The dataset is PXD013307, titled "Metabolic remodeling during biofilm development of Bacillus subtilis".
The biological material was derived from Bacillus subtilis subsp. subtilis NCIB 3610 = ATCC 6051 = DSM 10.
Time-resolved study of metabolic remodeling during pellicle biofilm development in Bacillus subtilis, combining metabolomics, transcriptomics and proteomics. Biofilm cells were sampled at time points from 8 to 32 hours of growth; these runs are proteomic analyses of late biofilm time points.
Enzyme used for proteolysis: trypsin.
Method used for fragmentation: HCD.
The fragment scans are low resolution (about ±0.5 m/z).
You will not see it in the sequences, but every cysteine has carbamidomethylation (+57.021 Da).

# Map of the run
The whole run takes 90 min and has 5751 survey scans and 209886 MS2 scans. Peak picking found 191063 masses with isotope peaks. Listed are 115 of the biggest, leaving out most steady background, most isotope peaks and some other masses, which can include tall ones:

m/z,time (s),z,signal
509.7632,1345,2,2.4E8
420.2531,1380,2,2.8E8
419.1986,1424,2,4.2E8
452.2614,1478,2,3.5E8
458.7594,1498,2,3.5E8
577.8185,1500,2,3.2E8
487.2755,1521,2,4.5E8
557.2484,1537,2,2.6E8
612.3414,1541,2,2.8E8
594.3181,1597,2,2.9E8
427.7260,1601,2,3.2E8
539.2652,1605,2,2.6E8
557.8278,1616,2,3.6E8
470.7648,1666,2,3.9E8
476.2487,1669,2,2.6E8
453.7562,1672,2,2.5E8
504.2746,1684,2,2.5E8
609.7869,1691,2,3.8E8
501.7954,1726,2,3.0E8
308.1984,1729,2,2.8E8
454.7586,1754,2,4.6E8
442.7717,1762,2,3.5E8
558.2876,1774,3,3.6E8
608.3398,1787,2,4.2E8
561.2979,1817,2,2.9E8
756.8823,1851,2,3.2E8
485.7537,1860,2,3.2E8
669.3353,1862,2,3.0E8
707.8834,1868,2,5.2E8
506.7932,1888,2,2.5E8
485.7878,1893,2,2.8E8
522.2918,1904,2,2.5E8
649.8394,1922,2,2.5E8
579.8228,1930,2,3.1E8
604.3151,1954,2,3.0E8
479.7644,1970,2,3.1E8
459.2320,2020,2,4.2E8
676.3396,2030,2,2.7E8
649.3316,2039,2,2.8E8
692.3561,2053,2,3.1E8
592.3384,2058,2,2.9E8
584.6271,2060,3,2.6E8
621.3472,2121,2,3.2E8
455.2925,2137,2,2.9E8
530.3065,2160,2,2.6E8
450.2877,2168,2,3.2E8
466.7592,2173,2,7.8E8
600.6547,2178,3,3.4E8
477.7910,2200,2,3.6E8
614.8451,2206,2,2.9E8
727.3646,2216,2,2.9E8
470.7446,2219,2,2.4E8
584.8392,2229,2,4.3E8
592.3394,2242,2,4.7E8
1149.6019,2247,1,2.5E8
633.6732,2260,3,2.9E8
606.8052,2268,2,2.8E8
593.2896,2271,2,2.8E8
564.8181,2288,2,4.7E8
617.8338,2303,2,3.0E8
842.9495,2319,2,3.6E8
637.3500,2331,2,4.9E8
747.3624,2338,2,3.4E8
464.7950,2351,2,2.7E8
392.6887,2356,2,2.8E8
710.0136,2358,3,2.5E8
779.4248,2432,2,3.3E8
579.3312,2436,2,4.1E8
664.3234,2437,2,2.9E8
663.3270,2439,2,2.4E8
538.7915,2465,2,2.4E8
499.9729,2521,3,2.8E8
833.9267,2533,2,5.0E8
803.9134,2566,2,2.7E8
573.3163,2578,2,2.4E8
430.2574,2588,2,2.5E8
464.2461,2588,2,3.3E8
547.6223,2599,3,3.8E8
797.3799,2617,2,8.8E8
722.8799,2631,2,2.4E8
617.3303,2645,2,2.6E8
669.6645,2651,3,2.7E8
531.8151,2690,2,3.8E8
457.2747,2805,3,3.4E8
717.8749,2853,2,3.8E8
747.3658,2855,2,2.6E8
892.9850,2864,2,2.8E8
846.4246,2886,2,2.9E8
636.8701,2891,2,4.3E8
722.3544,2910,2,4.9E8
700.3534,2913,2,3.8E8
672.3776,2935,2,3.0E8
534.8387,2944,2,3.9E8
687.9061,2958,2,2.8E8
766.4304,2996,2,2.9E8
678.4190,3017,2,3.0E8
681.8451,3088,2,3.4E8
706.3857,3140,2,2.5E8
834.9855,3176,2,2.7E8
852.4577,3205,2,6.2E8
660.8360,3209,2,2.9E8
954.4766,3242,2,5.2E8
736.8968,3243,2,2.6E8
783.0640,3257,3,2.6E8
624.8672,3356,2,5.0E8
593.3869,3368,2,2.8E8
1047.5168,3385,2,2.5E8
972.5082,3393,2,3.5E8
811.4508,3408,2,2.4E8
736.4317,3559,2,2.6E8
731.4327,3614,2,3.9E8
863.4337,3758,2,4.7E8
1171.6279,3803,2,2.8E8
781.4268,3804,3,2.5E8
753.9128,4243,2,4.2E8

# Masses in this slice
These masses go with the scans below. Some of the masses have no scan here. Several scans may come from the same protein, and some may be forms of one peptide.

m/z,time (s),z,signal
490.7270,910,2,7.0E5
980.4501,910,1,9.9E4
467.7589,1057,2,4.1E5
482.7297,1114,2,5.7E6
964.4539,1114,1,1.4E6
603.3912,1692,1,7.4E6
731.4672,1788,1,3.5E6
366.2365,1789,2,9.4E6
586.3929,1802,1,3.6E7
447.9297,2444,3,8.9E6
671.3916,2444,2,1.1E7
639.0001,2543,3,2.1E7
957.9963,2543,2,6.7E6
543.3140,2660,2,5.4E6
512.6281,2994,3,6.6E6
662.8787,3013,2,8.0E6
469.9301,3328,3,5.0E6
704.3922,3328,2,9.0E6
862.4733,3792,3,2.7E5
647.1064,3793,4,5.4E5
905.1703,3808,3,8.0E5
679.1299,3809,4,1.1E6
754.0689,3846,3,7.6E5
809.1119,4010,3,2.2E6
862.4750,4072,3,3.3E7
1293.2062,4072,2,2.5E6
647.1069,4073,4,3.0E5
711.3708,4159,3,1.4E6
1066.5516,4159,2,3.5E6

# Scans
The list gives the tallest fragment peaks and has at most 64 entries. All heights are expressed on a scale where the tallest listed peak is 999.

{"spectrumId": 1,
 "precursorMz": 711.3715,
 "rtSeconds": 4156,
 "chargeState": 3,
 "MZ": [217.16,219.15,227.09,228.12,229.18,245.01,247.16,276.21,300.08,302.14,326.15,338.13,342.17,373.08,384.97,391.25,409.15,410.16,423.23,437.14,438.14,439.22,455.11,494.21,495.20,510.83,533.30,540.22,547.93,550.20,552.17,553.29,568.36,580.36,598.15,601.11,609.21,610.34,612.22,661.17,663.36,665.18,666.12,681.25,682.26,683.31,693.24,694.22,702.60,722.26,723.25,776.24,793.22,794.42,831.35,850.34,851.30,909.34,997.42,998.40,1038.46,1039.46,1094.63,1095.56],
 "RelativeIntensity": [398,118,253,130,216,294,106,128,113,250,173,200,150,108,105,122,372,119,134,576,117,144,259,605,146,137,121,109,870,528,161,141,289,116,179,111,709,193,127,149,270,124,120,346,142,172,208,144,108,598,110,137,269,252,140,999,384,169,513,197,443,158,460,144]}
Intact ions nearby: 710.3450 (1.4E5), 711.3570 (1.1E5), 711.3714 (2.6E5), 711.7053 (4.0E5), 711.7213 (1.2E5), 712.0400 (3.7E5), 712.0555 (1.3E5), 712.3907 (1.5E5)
Ion assignments:
227.09  b2
276.21  y2
423.23  y3
437.14  b4-H2O
438.14  b4-H2O+i
455.11  b4
494.21  y4
495.20  y4+i
510.83  b9-H2O^2
540.22  a5
547.93  y10^2
550.20  b5-H2O
568.36  b10^2 or b5
609.21  y5
610.34  y5+i
612.22  y11^2
681.25  b6
682.26  b6+i
722.26  y6
723.25  y6+i
793.22  y7
850.34  y8
851.30  y8+i
909.34  b8
997.42  y9
998.40  y9+i
1038.46  b9
1039.46  b9+i
1094.63  y10
1095.56  y10+i
Rank 1: EPEVLLLDEPFGALDAFTR
Assignment confidence: very strong, 99%

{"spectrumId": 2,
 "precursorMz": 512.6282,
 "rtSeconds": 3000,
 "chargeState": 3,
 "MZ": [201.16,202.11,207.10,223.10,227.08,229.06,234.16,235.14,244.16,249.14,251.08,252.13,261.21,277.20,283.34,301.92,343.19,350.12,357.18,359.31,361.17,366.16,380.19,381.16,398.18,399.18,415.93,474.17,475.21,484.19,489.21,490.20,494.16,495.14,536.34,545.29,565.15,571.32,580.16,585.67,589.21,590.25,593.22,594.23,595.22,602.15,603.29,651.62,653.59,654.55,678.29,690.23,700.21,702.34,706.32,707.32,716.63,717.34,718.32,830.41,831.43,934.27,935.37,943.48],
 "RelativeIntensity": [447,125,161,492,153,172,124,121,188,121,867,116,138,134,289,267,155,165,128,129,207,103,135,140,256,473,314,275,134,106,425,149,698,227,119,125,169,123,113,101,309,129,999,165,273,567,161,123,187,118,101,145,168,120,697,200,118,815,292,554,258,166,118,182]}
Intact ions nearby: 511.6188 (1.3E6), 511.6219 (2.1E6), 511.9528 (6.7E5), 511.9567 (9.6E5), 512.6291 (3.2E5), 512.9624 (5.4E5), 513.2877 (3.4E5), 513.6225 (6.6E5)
Ion assignments:
223.10  a2
251.08  b2
359.31  y5^2
361.17  b3-H2O
415.93  y6^2
489.21  y3
490.20  y3+i
494.16  b4
495.14  b4+i
593.22  b5
594.23  b5+i
602.15  y4
603.29  y4+i
706.32  b6
707.32  b6+i
717.34  y5
718.32  y5+i
830.41  y6
831.43  y6+i
943.48  y7
Rank 1: HLQDVLLDIWRK
Assignment confidence: very strong, 99%

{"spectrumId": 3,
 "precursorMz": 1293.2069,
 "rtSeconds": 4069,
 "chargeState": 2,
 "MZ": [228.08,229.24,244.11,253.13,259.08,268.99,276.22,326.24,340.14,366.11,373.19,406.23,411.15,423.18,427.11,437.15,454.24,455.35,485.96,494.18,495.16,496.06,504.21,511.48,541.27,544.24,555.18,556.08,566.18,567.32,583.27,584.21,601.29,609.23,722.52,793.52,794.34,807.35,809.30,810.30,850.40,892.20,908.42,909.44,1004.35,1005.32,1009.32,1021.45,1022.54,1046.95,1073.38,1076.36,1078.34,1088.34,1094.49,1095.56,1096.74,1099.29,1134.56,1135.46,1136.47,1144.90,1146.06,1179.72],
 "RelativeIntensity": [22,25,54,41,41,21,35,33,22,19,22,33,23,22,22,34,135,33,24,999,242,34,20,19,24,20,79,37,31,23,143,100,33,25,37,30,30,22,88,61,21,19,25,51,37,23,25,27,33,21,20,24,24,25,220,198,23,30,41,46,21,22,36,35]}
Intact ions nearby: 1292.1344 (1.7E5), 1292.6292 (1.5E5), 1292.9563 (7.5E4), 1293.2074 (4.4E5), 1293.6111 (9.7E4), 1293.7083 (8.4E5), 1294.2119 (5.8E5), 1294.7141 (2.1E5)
Relative to scan 1, this peptide measures about 453.31 Da heavier. Shared peaks include that scan's y2, y3, y4, y5, y8 and y10. Moved by the same mass: that scan's b4 to 908.42 (b8 here), b6 to 1134.56 (b10 here).
Ion assignments:
259.08  y2-NH3
276.22  y2
406.23  y3-NH3
423.18  y3
437.15  b4-NH3
454.24  b4
455.35  b4+i
494.18  y4
495.16  y4+i
566.18  b5-NH3
583.27  b5
609.23  y5
809.30  b7
850.40  y8
908.42  b8
1021.45  b9
1094.49  y10
1134.56  b10
Rank 1: ALLREPEVLLLDEPFGALDAFTR
Assignment confidence: very strong, 99%

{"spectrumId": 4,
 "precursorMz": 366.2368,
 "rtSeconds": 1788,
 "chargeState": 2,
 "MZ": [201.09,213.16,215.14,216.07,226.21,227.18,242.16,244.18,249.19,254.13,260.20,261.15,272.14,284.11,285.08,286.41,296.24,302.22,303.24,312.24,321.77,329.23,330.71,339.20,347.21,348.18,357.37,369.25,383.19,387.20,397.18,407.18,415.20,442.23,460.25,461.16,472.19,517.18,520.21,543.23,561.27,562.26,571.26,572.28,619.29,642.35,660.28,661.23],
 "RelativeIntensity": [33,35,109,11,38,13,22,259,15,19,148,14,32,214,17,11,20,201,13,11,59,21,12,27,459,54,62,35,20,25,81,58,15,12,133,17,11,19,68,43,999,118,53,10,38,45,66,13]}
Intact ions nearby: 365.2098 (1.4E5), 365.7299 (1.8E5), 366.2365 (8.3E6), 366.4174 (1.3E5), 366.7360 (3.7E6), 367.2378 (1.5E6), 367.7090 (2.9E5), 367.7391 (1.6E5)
Ion assignments:
242.16  y2-H2O
244.18  a3
260.20  y2
272.14  b3
329.23  y3-H2O
347.21  y3
460.25  y4
461.16  y4+i
543.23  y5-H2O
561.27  y5
562.26  y5+i
642.35  y6-H2O
Rank 1: AVTISIK
Assignment confidence: very strong, 99%

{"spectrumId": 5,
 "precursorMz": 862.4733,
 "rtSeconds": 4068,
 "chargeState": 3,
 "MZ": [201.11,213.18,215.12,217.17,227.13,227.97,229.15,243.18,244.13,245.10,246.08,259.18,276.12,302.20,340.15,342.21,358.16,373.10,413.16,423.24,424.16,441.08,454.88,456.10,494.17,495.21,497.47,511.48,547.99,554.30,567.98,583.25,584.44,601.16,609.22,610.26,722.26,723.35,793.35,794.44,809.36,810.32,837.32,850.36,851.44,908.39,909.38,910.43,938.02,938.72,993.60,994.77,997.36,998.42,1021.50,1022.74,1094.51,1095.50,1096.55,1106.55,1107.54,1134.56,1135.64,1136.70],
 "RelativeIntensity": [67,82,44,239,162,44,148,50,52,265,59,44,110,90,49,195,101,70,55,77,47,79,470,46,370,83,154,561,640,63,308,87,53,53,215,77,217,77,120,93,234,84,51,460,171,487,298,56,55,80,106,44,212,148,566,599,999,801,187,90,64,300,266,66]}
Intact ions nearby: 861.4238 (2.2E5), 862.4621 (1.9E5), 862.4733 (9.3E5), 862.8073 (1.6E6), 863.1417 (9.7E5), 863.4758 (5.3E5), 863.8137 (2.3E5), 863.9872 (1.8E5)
The same neutral mass as scan 3, in a different charge state and at about the same time. Shared peaks include that scan's b9, b10, y2, y3, y4, y5, y8 and y10.
Ion assignments:
276.12  y2
423.24  y3
454.88  b8^2
494.17  y4
495.21  y4+i
511.48  b9^2
547.99  y10^2
567.98  b10^2
583.25  b5
609.22  y5
610.26  y5+i
722.26  y6
723.35  y6+i
793.35  y7
809.36  b7
810.32  b7+i
850.36  y8
851.44  y8+i
908.39  b8
909.38  b8+i
997.36  y9
998.42  y9+i
1021.50  b9
1094.51  y10
1095.50  y10+i
1134.56  b10
1135.64  b10+i
Rank 1: ALLREPEVLLLDEPFGALDAFTR
Assignment confidence: very strong, 99%

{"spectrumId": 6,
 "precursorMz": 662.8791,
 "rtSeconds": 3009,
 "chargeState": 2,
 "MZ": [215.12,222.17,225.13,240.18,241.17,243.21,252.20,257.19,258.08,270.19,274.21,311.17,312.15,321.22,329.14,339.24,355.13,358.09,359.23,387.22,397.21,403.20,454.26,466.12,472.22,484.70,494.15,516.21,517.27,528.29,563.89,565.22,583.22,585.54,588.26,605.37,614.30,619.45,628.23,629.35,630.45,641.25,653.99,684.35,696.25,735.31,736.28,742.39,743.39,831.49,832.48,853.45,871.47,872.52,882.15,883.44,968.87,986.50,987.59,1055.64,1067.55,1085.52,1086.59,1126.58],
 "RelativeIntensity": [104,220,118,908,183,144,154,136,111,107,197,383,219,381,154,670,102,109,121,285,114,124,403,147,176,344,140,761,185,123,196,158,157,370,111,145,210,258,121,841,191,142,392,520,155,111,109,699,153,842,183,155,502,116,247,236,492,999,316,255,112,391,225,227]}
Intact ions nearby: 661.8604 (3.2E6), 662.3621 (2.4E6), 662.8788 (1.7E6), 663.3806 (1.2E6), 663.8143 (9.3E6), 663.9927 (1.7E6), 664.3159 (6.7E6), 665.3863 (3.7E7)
Ion assignments:
222.17  b2-H2O
240.18  b2
274.21  y2
311.17  a3
321.22  b3-H2O
339.24  b3
387.22  y3
454.26  b4
516.21  y4
517.27  y4+i
565.22  b5-H2O
583.22  b5
629.35  y5
630.45  y5+i
653.99  precursor-H2O^2
696.25  b6
742.39  y6
743.39  y6+i
853.45  y7-H2O
871.47  y7
872.52  y7+i
986.50  y8
987.59  y8+i
1067.55  y9-H2O
1085.52  y9
1086.59  y9+i
Rank 1: (pyro)-QKVDELIEIVR
Assignment confidence: very strong, 99%

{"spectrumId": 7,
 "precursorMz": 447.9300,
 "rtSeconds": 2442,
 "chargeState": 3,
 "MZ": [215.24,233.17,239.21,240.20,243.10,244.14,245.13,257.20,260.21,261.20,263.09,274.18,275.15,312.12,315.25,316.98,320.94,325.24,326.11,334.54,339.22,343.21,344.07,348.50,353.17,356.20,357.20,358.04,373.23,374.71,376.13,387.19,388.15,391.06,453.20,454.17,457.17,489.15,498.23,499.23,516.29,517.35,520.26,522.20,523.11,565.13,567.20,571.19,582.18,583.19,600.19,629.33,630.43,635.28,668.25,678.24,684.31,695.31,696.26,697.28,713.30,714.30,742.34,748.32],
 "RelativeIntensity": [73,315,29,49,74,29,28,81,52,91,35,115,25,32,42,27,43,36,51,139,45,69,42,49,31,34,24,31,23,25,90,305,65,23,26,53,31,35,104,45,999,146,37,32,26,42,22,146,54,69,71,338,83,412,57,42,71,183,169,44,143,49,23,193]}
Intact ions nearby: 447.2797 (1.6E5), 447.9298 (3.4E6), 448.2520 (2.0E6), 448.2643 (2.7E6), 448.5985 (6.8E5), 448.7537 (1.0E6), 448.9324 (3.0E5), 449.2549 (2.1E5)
Compared with scan 6, the neutral mass is about 17.02 Da heavier. Recurring here: that scan's y2, y3, y4, y5 and y6. Shifted by that mass: scan 6's b2 to 257.20, b3 to 356.20, b5 to 600.19, b6 to 713.30.
Ion assignments:
257.20  b2
274.18  y2
356.20  b3
387.19  y3
388.15  y3+i
453.20  b4-H2O
454.17  b4-NH3
498.23  y4-H2O
516.29  y4
517.35  y4+i
600.19  b5
629.33  y5
630.43  y5+i
695.31  b6-H2O
713.30  b6
714.30  b6+i
742.34  y6
Rank 1: QKVDELIEIVR
Assignment confidence: very strong, 99%

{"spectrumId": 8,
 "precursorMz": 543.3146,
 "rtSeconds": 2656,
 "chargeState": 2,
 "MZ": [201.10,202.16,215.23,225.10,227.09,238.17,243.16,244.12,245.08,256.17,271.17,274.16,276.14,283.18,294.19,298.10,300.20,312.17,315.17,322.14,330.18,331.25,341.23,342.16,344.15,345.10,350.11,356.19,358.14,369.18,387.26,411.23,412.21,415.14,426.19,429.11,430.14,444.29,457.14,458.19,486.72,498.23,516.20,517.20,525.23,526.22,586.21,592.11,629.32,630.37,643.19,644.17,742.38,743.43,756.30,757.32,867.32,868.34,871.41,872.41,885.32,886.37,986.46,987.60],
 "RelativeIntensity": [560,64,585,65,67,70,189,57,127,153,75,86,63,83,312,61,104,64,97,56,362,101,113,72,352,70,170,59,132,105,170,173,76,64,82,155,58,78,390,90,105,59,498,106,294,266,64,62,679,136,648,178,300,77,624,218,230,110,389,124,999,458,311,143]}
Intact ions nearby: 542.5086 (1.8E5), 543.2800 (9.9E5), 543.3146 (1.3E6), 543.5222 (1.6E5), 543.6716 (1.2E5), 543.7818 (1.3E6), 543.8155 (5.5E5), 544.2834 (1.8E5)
Against scan 7, this peptide measures about 256.15 Da lighter. Recurring here: that scan's y2, y3, y4, y5 and y6. Shifted by that mass: that scan's b5 to 344.15 (b3 here), b6 to 457.14 (b4 here).
Ion assignments:
256.17  y2-H2O
274.16  y2
315.17  y5^2
344.15  b3
369.18  y3-H2O
387.26  y3
429.11  a4
457.14  b4
458.19  b4+i
498.23  y4-H2O
516.20  y4
517.20  y4+i
629.32  y5
630.37  y5+i
742.38  y6
743.43  y6+i
871.41  y7
872.41  y7+i
986.46  y8
987.60  y8+i
Rank 1: VDELIEIVR
Assignment confidence: very strong, 99%

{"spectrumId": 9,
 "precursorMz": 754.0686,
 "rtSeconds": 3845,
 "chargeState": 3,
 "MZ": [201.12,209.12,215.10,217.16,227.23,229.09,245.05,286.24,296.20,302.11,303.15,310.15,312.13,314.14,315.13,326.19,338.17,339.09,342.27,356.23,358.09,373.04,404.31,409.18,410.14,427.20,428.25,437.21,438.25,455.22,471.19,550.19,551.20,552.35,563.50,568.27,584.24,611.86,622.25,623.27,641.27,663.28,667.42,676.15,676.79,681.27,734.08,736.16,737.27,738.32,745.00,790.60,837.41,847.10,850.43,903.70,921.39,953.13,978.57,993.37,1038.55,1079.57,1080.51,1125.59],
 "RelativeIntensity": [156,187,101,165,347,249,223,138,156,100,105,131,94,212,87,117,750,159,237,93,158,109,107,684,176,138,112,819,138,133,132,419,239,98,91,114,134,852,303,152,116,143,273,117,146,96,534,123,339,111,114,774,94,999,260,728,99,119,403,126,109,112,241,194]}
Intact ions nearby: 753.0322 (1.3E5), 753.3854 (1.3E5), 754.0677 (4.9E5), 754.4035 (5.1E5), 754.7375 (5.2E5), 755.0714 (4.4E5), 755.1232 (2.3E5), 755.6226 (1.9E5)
Compared with scan 1, the neutral mass is about 128.09 Da heavier. The peaks in common include that scan's b2, b4, b6 and b9. Shifted by that mass: scan 1's y2 to 404.31 (y3 here), y4 to 622.25 (y5 here), y5 to 737.27 (y6 here), y6 to 850.43 (y7 here), y7 to 921.39 (y8 here).
Ion assignments:
209.12  b2-H2O
227.23  b2
286.24  y2-NH3
303.15  y2
338.17  b3-H2O
356.23  b3
404.31  y3
437.21  b4-H2O
438.25  b4-H2O+i
455.22  b4
550.19  b5-H2O
563.50  y10^2
568.27  b5 or b10^2
611.86  y11^2
622.25  y5
623.27  y5+i
663.28  b6-H2O
676.79  y12^2
681.27  b6
734.08  y13^2
737.27  y6
738.32  y6+i
790.60  y14^2
847.10  y15^2
850.43  y7
903.70  y16^2
921.39  y8
953.13  y17^2
978.57  y9
1038.55  b9
1125.59  y10
Rank 1: EPEVLLLDEPFGALDAFTRK
Assignment confidence: very strong, 99%

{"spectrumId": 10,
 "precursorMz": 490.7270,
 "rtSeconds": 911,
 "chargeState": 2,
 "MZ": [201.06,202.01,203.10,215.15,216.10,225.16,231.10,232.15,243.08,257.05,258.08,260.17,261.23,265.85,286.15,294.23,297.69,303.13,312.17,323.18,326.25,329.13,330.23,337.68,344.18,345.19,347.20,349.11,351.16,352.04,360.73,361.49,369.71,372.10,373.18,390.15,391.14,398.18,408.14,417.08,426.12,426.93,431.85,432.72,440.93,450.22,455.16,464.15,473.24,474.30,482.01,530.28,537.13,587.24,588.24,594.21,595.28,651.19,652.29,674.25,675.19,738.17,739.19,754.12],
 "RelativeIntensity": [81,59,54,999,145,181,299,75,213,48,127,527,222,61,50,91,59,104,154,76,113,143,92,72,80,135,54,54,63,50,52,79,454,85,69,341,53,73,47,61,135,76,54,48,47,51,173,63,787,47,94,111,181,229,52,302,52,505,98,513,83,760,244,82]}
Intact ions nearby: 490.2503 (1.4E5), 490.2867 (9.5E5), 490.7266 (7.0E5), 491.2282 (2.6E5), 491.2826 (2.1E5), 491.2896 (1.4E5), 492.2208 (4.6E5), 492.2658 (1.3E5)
Ion assignments:
215.15  a2
243.08  b2
286.15  y2-NH3
303.13  y2
312.17  b3-H2O
326.25  y6^2
369.71  y7^2
372.10  y3-H2O
390.15  y3
391.14  y3+i
426.12  b5-H2O or y8^2
537.13  y4
594.21  y5
595.28  y5+i
651.19  y6
652.29  y6+i
738.17  y7
739.19  y7+i
Rank 1: ELSGGM(ox)SQR
Assignment confidence: very strong, 99%

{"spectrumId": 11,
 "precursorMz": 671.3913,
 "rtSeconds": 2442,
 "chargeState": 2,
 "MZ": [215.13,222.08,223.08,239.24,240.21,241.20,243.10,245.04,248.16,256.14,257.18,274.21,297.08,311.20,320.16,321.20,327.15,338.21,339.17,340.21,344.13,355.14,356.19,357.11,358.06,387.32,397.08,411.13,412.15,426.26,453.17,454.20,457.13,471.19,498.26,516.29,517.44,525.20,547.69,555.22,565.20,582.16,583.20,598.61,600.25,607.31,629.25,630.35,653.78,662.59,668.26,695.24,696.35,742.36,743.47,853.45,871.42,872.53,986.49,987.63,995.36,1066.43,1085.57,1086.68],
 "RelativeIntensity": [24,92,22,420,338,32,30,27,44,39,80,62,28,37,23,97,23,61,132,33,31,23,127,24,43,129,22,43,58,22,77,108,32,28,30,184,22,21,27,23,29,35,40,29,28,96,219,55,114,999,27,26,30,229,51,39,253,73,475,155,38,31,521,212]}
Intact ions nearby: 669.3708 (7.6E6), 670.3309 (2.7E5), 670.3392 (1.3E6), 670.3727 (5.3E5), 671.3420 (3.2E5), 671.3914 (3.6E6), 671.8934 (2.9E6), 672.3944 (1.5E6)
Same neutral mass as scan 7, in a different charge state and at about the same time. Shared peaks include that scan's b2, b3, b5, y2, y3, y4, y5 and y6.
Ion assignments:
239.24  b2-H2O
256.14  y2-H2O
257.18  b2
274.21  y2
338.21  b3-H2O
339.17  b3-NH3
356.19  b3
357.11  b3+i
387.32  y3
453.17  b4-H2O
454.20  b4-NH3
471.19  b4
498.26  y4-H2O
516.29  y4
517.44  y4+i
582.16  b5-H2O
583.20  b5-NH3
600.25  b5
607.31  y10^2
629.25  y5
630.35  y5+i
662.59  precursor-H2O^2
695.24  b6-H2O
696.35  b6-NH3
742.36  y6
743.47  y6+i
853.45  y7-H2O
871.42  y7
872.53  y7+i
986.49  y8
987.63  y8+i
1085.57  y9
1086.68  y9+i
Rank 1: QKVDELIEIVR
Assignment confidence: very strong, 99%

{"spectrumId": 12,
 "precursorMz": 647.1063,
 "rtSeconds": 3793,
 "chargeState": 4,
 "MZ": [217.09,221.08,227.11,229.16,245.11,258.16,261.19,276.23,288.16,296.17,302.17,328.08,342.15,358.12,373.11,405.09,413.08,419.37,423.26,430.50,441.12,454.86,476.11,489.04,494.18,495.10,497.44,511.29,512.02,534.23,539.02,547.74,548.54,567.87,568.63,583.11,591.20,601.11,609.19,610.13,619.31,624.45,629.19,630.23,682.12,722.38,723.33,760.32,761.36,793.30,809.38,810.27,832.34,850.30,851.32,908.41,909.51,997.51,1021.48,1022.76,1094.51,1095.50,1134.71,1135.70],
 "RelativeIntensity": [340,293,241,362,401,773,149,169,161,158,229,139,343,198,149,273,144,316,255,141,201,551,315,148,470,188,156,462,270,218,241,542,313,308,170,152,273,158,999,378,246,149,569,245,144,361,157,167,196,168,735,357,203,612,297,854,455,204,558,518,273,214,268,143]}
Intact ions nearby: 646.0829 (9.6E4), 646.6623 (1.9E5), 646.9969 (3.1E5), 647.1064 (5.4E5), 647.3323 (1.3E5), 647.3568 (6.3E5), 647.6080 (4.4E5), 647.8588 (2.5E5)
The same neutral mass as scan 5, at another charge, but 5 min earlier. Recurring here: that scan's y4, y5, y6, y7, y8, y9, y10 and y10^2.
Ion assignments:
405.09  y3-H2O or b7^2
423.26  y3
454.86  b8^2
494.18  y4
495.10  y4+i
511.29  b9^2
547.74  y10^2
567.87  b10^2
591.20  y5-H2O
609.19  y5
610.13  y5+i
624.45  b11^2
682.12  b12^2
722.38  y6
723.33  y6+i
793.30  y7
809.38  b7
810.27  b7+i
832.34  y8-H2O
850.30  y8
851.32  y8+i
908.41  b8
909.51  b8+i
997.51  y9
1021.48  b9
1094.51  y10
1095.50  y10+i
1134.71  b10
1135.70  b10+i
Rank 1: ALLREPEVLLLDEPFGALDAFTR
Assignment confidence: very strong, 99%

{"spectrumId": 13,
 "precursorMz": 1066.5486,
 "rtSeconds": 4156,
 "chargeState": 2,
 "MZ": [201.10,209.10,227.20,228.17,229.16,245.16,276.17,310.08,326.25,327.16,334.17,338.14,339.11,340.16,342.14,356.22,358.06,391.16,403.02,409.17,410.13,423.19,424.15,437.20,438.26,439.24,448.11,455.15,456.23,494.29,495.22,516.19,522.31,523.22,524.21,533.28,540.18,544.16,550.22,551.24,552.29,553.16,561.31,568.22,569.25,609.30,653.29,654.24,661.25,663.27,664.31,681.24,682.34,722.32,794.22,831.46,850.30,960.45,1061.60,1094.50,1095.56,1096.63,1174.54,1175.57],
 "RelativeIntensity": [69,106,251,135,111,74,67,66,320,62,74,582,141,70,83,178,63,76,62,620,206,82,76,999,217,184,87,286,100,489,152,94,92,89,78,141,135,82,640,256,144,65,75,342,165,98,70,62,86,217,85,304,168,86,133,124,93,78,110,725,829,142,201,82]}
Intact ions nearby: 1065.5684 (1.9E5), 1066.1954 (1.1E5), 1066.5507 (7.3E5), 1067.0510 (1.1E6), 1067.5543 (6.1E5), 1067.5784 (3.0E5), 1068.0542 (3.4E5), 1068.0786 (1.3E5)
Same neutral mass as scan 1, in a different charge state and at about the same time. Shared peaks include scan 1's b6, y2, y3, y4, y5, y6, y8 and y10.
Ion assignments:
209.10  b2-H2O
227.20  b2
276.17  y2
338.14  b3-H2O
356.22  b3
423.19  y3
437.20  b4-H2O
438.26  b4-H2O+i
455.15  b4
456.23  b4+i
494.29  y4
495.22  y4+i
540.18  a5
550.22  b5-H2O
551.24  b5-H2O+i
568.22  b5
569.25  b5+i
609.30  y5
653.29  a6
663.27  b6-H2O
664.31  b6-H2O+i
681.24  b6
682.34  b6+i
722.32  y6
794.22  b7
850.30  y8
1094.50  y10
Rank 1: EPEVLLLDEPFGALDAFTR
Assignment confidence: very strong, 99%

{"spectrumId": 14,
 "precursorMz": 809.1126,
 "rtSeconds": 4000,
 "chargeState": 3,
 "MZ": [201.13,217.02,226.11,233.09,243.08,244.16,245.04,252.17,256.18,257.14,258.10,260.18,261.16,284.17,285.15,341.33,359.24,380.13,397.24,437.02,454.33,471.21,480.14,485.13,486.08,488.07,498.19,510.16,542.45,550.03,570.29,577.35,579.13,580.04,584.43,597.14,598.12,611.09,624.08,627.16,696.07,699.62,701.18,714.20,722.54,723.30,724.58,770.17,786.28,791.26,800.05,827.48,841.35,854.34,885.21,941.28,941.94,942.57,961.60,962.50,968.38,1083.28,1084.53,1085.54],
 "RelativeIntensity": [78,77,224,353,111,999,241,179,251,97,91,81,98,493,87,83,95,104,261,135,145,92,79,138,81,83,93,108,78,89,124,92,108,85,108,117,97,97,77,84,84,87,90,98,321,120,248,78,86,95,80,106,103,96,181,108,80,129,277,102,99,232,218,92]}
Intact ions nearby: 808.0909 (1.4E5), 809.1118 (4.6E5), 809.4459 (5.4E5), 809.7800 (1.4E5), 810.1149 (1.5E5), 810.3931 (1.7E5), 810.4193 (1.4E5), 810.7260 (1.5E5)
Ion assignments:
226.11  y2-H2O
233.09  a2
243.08  b2-H2O
244.16  y2
261.16  b2
359.24  y3
722.54  y19^3
800.05  b14^2
827.48  y7
885.21  y16^2
942.57  y8
Rank 1: LFPWLTVEQNIAADLNLKDPK
Assignment confidence: strong, 90%

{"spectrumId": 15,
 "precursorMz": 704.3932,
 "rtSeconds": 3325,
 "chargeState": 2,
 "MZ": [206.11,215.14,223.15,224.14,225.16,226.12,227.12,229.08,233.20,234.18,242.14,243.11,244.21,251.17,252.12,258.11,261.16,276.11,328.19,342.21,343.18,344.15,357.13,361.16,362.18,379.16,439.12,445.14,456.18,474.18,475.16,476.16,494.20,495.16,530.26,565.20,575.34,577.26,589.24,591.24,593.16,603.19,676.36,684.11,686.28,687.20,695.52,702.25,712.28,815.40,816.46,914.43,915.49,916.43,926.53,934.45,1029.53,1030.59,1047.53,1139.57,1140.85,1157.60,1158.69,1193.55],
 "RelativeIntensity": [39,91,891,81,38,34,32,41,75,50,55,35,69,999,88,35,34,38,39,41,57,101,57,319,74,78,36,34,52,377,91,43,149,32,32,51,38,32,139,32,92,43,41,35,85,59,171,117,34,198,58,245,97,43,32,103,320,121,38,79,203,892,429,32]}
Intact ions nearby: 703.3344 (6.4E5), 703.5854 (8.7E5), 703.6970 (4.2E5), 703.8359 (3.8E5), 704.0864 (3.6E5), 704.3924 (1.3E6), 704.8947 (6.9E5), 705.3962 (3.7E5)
Compared with scan 2, this peptide measures about 128.09 Da lighter. Shared peaks include that scan's b2, b4 and b5. Moved by the same mass: that scan's y3 to 361.16 (y2 here), y4 to 474.18 (y3 here), y5 to 589.24 (y4 here), y6 to 702.25 (y5 here), y7 to 815.40 (y6 here).
Ion assignments:
223.15  a2
233.20  b2-H2O
251.17  b2
344.15  y2-NH3
361.16  y2
379.16  b3
456.18  y3-H2O
474.18  y3
475.16  y3+i
494.20  b4
495.16  b4+i
575.34  b5-H2O
589.24  y4
593.16  b5
695.52  precursor-H2O^2
702.25  y5
815.40  y6
816.46  y6+i
914.43  y7
915.49  y7+i
934.45  b8
1029.53  y8
1030.59  y8+i
1047.53  b9
1139.57  y9-H2O
1157.60  y9
1158.69  y9+i
Rank 1: HLQDVLLDIWR
Assignment confidence: very strong, 99%

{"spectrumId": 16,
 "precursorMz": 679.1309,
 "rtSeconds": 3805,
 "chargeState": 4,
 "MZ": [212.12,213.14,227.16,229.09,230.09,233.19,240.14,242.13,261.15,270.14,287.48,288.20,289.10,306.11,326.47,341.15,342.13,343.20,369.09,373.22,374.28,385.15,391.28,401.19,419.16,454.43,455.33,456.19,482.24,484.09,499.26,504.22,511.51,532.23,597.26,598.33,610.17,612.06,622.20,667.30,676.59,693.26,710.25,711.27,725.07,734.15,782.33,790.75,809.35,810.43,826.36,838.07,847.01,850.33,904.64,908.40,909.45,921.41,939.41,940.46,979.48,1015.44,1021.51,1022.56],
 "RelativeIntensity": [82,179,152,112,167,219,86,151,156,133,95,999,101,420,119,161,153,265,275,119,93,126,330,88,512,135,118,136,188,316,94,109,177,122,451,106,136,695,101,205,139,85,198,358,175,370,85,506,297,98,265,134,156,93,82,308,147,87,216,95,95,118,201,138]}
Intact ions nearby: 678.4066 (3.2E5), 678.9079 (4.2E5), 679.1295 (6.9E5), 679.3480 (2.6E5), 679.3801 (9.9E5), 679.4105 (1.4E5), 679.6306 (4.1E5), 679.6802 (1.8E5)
Compared with scan 3, the neutral mass is about 128.10 Da heavier. Shared peaks include that scan's b7, b8 and b9. Moved by the same mass: that scan's y4 to 622.20 (y5 here).
Ion assignments:
270.14  a3
511.51  b9^2
612.06  y11^2
622.20  y5
676.59  y12^2
711.27  y19^3
734.15  y13^2
790.75  y14^2
809.35  b7
810.43  b7+i
847.01  y15^2
850.33  y7
908.40  b8
909.45  b8+i
921.41  y8
1021.51  b9
1022.56  b9+i
Rank 1: ALLREPEVLLLDEPFGALDAFTRK
Assignment confidence: very strong, 99%

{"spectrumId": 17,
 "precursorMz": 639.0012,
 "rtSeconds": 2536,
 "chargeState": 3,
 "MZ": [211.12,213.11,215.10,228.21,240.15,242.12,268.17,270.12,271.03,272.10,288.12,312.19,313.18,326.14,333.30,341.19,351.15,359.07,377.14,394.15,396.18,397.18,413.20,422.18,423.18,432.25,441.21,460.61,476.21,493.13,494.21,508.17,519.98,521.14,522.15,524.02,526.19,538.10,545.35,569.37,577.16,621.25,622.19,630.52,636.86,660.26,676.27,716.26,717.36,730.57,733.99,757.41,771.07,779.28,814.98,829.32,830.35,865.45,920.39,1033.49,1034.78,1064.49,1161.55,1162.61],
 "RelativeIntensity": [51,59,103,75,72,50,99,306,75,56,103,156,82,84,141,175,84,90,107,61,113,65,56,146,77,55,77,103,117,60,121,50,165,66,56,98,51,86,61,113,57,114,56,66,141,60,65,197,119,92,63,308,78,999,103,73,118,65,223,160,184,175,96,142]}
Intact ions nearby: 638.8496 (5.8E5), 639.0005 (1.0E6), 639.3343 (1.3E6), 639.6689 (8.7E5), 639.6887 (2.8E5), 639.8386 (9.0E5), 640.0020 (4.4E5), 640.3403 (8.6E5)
Ion assignments:
270.12  b3-H2O
288.12  b3
312.19  y2
341.19  b4-H2O
359.07  b4
441.21  y3
569.37  y4
716.26  y5
717.36  y5+i
730.57  y12^2
779.28  y13^2
829.32  y6
1033.49  y8
1161.55  y9
Rank 1: SVTAPGIQQGFIFQEHR
Assignment confidence: very strong, 99%

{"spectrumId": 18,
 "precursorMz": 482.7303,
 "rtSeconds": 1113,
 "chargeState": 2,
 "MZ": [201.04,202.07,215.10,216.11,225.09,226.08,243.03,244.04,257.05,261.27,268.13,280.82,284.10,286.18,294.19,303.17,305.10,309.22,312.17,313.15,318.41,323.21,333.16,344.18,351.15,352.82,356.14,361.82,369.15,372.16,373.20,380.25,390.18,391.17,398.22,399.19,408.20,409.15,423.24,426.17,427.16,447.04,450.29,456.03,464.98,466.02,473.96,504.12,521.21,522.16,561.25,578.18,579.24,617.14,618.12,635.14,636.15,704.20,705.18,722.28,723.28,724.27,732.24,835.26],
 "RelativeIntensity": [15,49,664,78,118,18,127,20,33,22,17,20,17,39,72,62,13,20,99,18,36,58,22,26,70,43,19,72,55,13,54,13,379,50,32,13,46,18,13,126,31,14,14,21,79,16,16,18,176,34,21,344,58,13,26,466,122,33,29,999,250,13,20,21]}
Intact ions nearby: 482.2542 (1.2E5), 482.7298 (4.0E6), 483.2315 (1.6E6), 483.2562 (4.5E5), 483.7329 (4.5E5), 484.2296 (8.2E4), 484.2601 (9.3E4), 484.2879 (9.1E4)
Against scan 10, the neutral mass is about 15.99 Da lighter. Shared peaks include scan 10's b2, y2 and y3. Shifted by that mass: that scan's y4 to 521.21, y5 to 578.18, y6 to 635.14, y7 to 722.28.
Ion assignments:
215.10  a2
225.09  b2-H2O
243.03  b2
286.18  y2-NH3
303.17  y2
312.17  b3-H2O
369.15  b4-H2O
373.20  y3-NH3
390.18  y3
391.17  y3+i
426.17  b5-H2O
427.16  b5-H2O+i
521.21  y4
522.16  y4+i
561.25  y5-NH3
578.18  y5
579.24  y5+i
635.14  y6
636.15  y6+i
704.20  y7-H2O
722.28  y7
723.28  y7+i
Rank 1: ELSGGMSQR
Assignment confidence: very strong, 99%

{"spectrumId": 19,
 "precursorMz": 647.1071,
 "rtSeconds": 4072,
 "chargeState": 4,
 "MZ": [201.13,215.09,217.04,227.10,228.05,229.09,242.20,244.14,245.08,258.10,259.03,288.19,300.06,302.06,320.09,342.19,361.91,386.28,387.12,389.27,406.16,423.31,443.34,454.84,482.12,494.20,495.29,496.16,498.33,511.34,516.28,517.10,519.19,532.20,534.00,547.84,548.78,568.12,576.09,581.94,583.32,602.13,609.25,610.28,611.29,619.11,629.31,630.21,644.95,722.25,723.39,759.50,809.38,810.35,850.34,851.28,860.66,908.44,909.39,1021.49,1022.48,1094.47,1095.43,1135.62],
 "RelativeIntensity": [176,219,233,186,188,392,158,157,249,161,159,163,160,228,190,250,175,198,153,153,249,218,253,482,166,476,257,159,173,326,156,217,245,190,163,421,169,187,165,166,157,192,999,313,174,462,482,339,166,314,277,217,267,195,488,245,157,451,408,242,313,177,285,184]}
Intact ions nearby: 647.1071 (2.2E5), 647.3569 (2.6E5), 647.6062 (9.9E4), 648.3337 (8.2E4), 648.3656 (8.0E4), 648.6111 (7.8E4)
Same neutral mass as scan 3, in a different charge state and at about the same time. Shared peaks include that scan's b7, b8, b9, y3, y4, y5, y8 and y10.
Ion assignments:
258.10  y2-H2O
406.16  y3-NH3
423.31  y3
454.84  b8^2
494.20  y4
511.34  b9^2
547.84  y10^2
583.32  b5
609.25  y5
610.28  y5+i
722.25  y6
809.38  b7
850.34  y8
851.28  y8+i
908.44  b8
1021.49  b9
1094.47  y10
Rank 1: ALLREPEVLLLDEPFGALDAFTR
Assignment confidence: very strong, 99%

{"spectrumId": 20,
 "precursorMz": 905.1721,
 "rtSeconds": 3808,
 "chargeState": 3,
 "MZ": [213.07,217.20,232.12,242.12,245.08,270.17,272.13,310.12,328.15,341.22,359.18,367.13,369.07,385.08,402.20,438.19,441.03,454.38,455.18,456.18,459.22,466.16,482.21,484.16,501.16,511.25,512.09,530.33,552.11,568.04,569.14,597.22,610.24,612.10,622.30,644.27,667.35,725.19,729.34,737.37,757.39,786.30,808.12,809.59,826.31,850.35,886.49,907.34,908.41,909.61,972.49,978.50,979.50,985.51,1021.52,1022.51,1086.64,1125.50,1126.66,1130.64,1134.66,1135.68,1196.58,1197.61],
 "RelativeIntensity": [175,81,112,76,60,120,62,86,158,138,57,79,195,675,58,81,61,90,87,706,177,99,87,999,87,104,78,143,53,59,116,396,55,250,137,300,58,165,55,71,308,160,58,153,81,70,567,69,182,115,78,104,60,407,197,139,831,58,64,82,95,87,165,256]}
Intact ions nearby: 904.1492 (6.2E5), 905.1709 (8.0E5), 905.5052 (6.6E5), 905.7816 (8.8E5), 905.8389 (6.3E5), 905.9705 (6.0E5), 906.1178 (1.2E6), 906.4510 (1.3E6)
Same neutral mass as scan 16, at another charge and at about the same time. The peaks in common include scan 16's b7, b8, b9, b9^2, y5, y7 and y11^2.
Ion assignments:
270.17  a3
369.07  y6^2
454.38  b4
511.25  b9^2
568.04  b10^2
612.10  y11^2
622.30  y5
667.35  y12-H2O^2
737.37  y6
809.59  b7
850.35  y7
908.41  b8
978.50  y9
979.50  y9+i
1021.52  b9
1022.51  b9+i
1125.50  y10
1130.64  y20^2
1134.66  b10
Rank 1: ALLREPEVLLLDEPFGALDAFTRK
Assignment confidence: strong, 90%

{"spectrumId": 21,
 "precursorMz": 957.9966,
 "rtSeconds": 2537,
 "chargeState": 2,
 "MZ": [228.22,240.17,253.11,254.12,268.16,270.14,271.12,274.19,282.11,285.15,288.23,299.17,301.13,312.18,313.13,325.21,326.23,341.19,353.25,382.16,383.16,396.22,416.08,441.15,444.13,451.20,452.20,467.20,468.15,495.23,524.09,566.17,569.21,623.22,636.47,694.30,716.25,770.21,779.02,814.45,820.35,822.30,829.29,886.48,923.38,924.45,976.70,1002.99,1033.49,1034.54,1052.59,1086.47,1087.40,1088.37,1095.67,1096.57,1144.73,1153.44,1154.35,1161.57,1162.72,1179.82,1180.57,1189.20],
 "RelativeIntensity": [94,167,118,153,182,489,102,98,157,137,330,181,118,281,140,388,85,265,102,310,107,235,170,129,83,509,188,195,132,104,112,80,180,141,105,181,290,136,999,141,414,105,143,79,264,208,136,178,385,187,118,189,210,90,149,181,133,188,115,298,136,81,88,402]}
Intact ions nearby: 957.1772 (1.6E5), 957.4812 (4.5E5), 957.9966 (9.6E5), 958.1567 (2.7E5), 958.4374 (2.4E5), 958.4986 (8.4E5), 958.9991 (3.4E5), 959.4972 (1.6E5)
The same neutral mass as scan 17, in a different charge state and at about the same time. Shared peaks include that scan's y2, y3, y4, y5, y6, y8, y9 and y13^2.
Ion assignments:
270.14  b3-H2O
288.23  b3
312.18  y2
341.19  b4-H2O
441.15  y3
495.23  b6-H2O
569.21  y4
716.25  y5
779.02  y13^2
814.45  y14^2
829.29  y6
1033.49  y8
1034.54  y8+i
1086.47  b11
1161.57  y9
1162.72  y9+i
Rank 1: SVTAPGIQQGFIFQEHR
Assignment confidence: very strong, 99%

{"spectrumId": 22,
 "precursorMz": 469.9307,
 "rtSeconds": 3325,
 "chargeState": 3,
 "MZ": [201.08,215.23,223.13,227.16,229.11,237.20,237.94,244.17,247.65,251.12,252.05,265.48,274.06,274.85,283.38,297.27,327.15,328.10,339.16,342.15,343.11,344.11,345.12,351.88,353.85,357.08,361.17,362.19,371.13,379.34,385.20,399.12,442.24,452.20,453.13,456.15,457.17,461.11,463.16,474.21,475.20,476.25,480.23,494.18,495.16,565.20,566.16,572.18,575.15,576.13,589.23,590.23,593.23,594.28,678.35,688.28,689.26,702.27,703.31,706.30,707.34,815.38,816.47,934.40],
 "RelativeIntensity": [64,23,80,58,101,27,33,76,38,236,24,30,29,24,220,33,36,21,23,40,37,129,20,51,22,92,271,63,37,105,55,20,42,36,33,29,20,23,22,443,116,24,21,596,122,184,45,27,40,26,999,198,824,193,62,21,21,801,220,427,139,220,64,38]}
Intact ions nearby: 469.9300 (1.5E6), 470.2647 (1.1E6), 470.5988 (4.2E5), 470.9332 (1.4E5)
The same neutral mass as scan 15, at another charge and at about the same time. The peaks in common include scan 15's b4, b5, b8, y2, y3, y4, y5 and y6.
Ion assignments:
223.13  a2
251.12  b2
297.27  b5^2
344.11  y2-NH3
361.17  y2
474.21  y3
475.20  y3+i
494.18  b4
495.16  b4+i
572.18  y4-NH3
589.23  y4
590.23  y4+i
593.23  b5
594.28  b5+i
688.28  b6-H2O
702.27  y5
703.31  y5+i
706.30  b6
707.34  b6+i
815.38  y6
816.47  y6+i
934.40  b8
Rank 1: HLQDVLLDIWR
Assignment confidence: very strong, 99%

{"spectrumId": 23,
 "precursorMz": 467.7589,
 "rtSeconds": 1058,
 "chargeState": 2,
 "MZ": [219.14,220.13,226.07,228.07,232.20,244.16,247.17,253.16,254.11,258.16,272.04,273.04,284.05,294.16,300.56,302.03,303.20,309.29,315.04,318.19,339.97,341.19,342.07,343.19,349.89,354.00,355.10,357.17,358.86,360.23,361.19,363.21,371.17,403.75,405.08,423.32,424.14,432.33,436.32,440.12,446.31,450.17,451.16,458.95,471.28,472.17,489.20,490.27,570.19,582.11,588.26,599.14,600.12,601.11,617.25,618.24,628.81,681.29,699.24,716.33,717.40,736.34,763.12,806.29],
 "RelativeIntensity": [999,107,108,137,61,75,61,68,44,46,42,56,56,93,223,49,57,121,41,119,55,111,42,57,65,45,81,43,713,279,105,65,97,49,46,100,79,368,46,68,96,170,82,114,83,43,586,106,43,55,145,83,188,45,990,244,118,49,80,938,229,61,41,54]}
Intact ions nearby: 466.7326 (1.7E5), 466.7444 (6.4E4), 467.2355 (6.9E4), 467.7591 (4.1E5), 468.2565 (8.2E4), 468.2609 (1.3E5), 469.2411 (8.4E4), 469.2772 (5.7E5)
Ion assignments:
219.14  b2
303.20  y2
309.29  y5^2
318.19  b3
343.19  y3-NH3
358.86  y6^2
360.23  y3
432.33  y7^2
446.31  b4
458.95  precursor-H2O^2
471.28  y4-H2O
489.20  y4
490.27  y4+i
617.25  y5
618.24  y5+i
716.33  y6
717.40  y6+i
Rank 1: AFVQEGRK
Assignment confidence: very strong, 99%

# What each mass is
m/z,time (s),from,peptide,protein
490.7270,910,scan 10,ELSGGM(ox)SQR,ssuB
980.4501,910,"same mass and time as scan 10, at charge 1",ELSGGM(ox)SQR,ssuB
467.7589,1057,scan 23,AFVQEGRK,ssuB
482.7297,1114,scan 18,ELSGGMSQR,ssuB
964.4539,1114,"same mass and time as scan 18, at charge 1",ELSGGMSQR,ssuB
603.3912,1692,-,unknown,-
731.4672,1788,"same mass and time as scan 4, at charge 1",AVTISIK,ssuB
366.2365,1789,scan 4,AVTISIK,ssuB
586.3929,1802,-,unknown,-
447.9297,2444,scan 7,QKVDELIEIVR,ssuB
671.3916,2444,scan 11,QKVDELIEIVR,ssuB
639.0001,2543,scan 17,SVTAPGIQQGFIFQEHR,ssuB
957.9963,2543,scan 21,SVTAPGIQQGFIFQEHR,ssuB
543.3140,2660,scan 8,VDELIEIVR,ssuB
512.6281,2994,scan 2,HLQDVLLDIWRK,ssuB
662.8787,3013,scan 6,(pyro)-QKVDELIEIVR,ssuB
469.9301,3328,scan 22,HLQDVLLDIWR,ssuB
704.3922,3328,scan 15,HLQDVLLDIWR,ssuB
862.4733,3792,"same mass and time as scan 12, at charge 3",ALLREPEVLLLDEPFGALDAFTR,ssuB
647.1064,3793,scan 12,ALLREPEVLLLDEPFGALDAFTR,ssuB
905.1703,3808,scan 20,ALLREPEVLLLDEPFGALDAFTRK,ssuB
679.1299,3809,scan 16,ALLREPEVLLLDEPFGALDAFTRK,ssuB
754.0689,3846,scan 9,EPEVLLLDEPFGALDAFTRK,ssuB
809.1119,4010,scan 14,LFPWLTVEQNIAADLNLKDPK,ssuB
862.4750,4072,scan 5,ALLREPEVLLLDEPFGALDAFTR,ssuB
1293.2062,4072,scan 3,ALLREPEVLLLDEPFGALDAFTR,ssuB
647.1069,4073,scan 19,ALLREPEVLLLDEPFGALDAFTR,ssuB
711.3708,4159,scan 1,EPEVLLLDEPFGALDAFTR,ssuB
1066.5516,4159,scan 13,EPEVLLLDEPFGALDAFTR,ssuB

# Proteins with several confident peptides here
- Scans 1, 2, 3, 4, 5, 6, 7, 8, 9, 10, 11, 12, 13, 14, 15, 16, 17, 18, 19, 20, 21, 22 and 23: 13 peptides of Aliphatic sulfonates import ATP-binding protein SsuB (ssuB, P97027). These scans cover residues 2-8, 11-18, 69-106, 109-119, 130-138 and 144-179 of its 255 residues.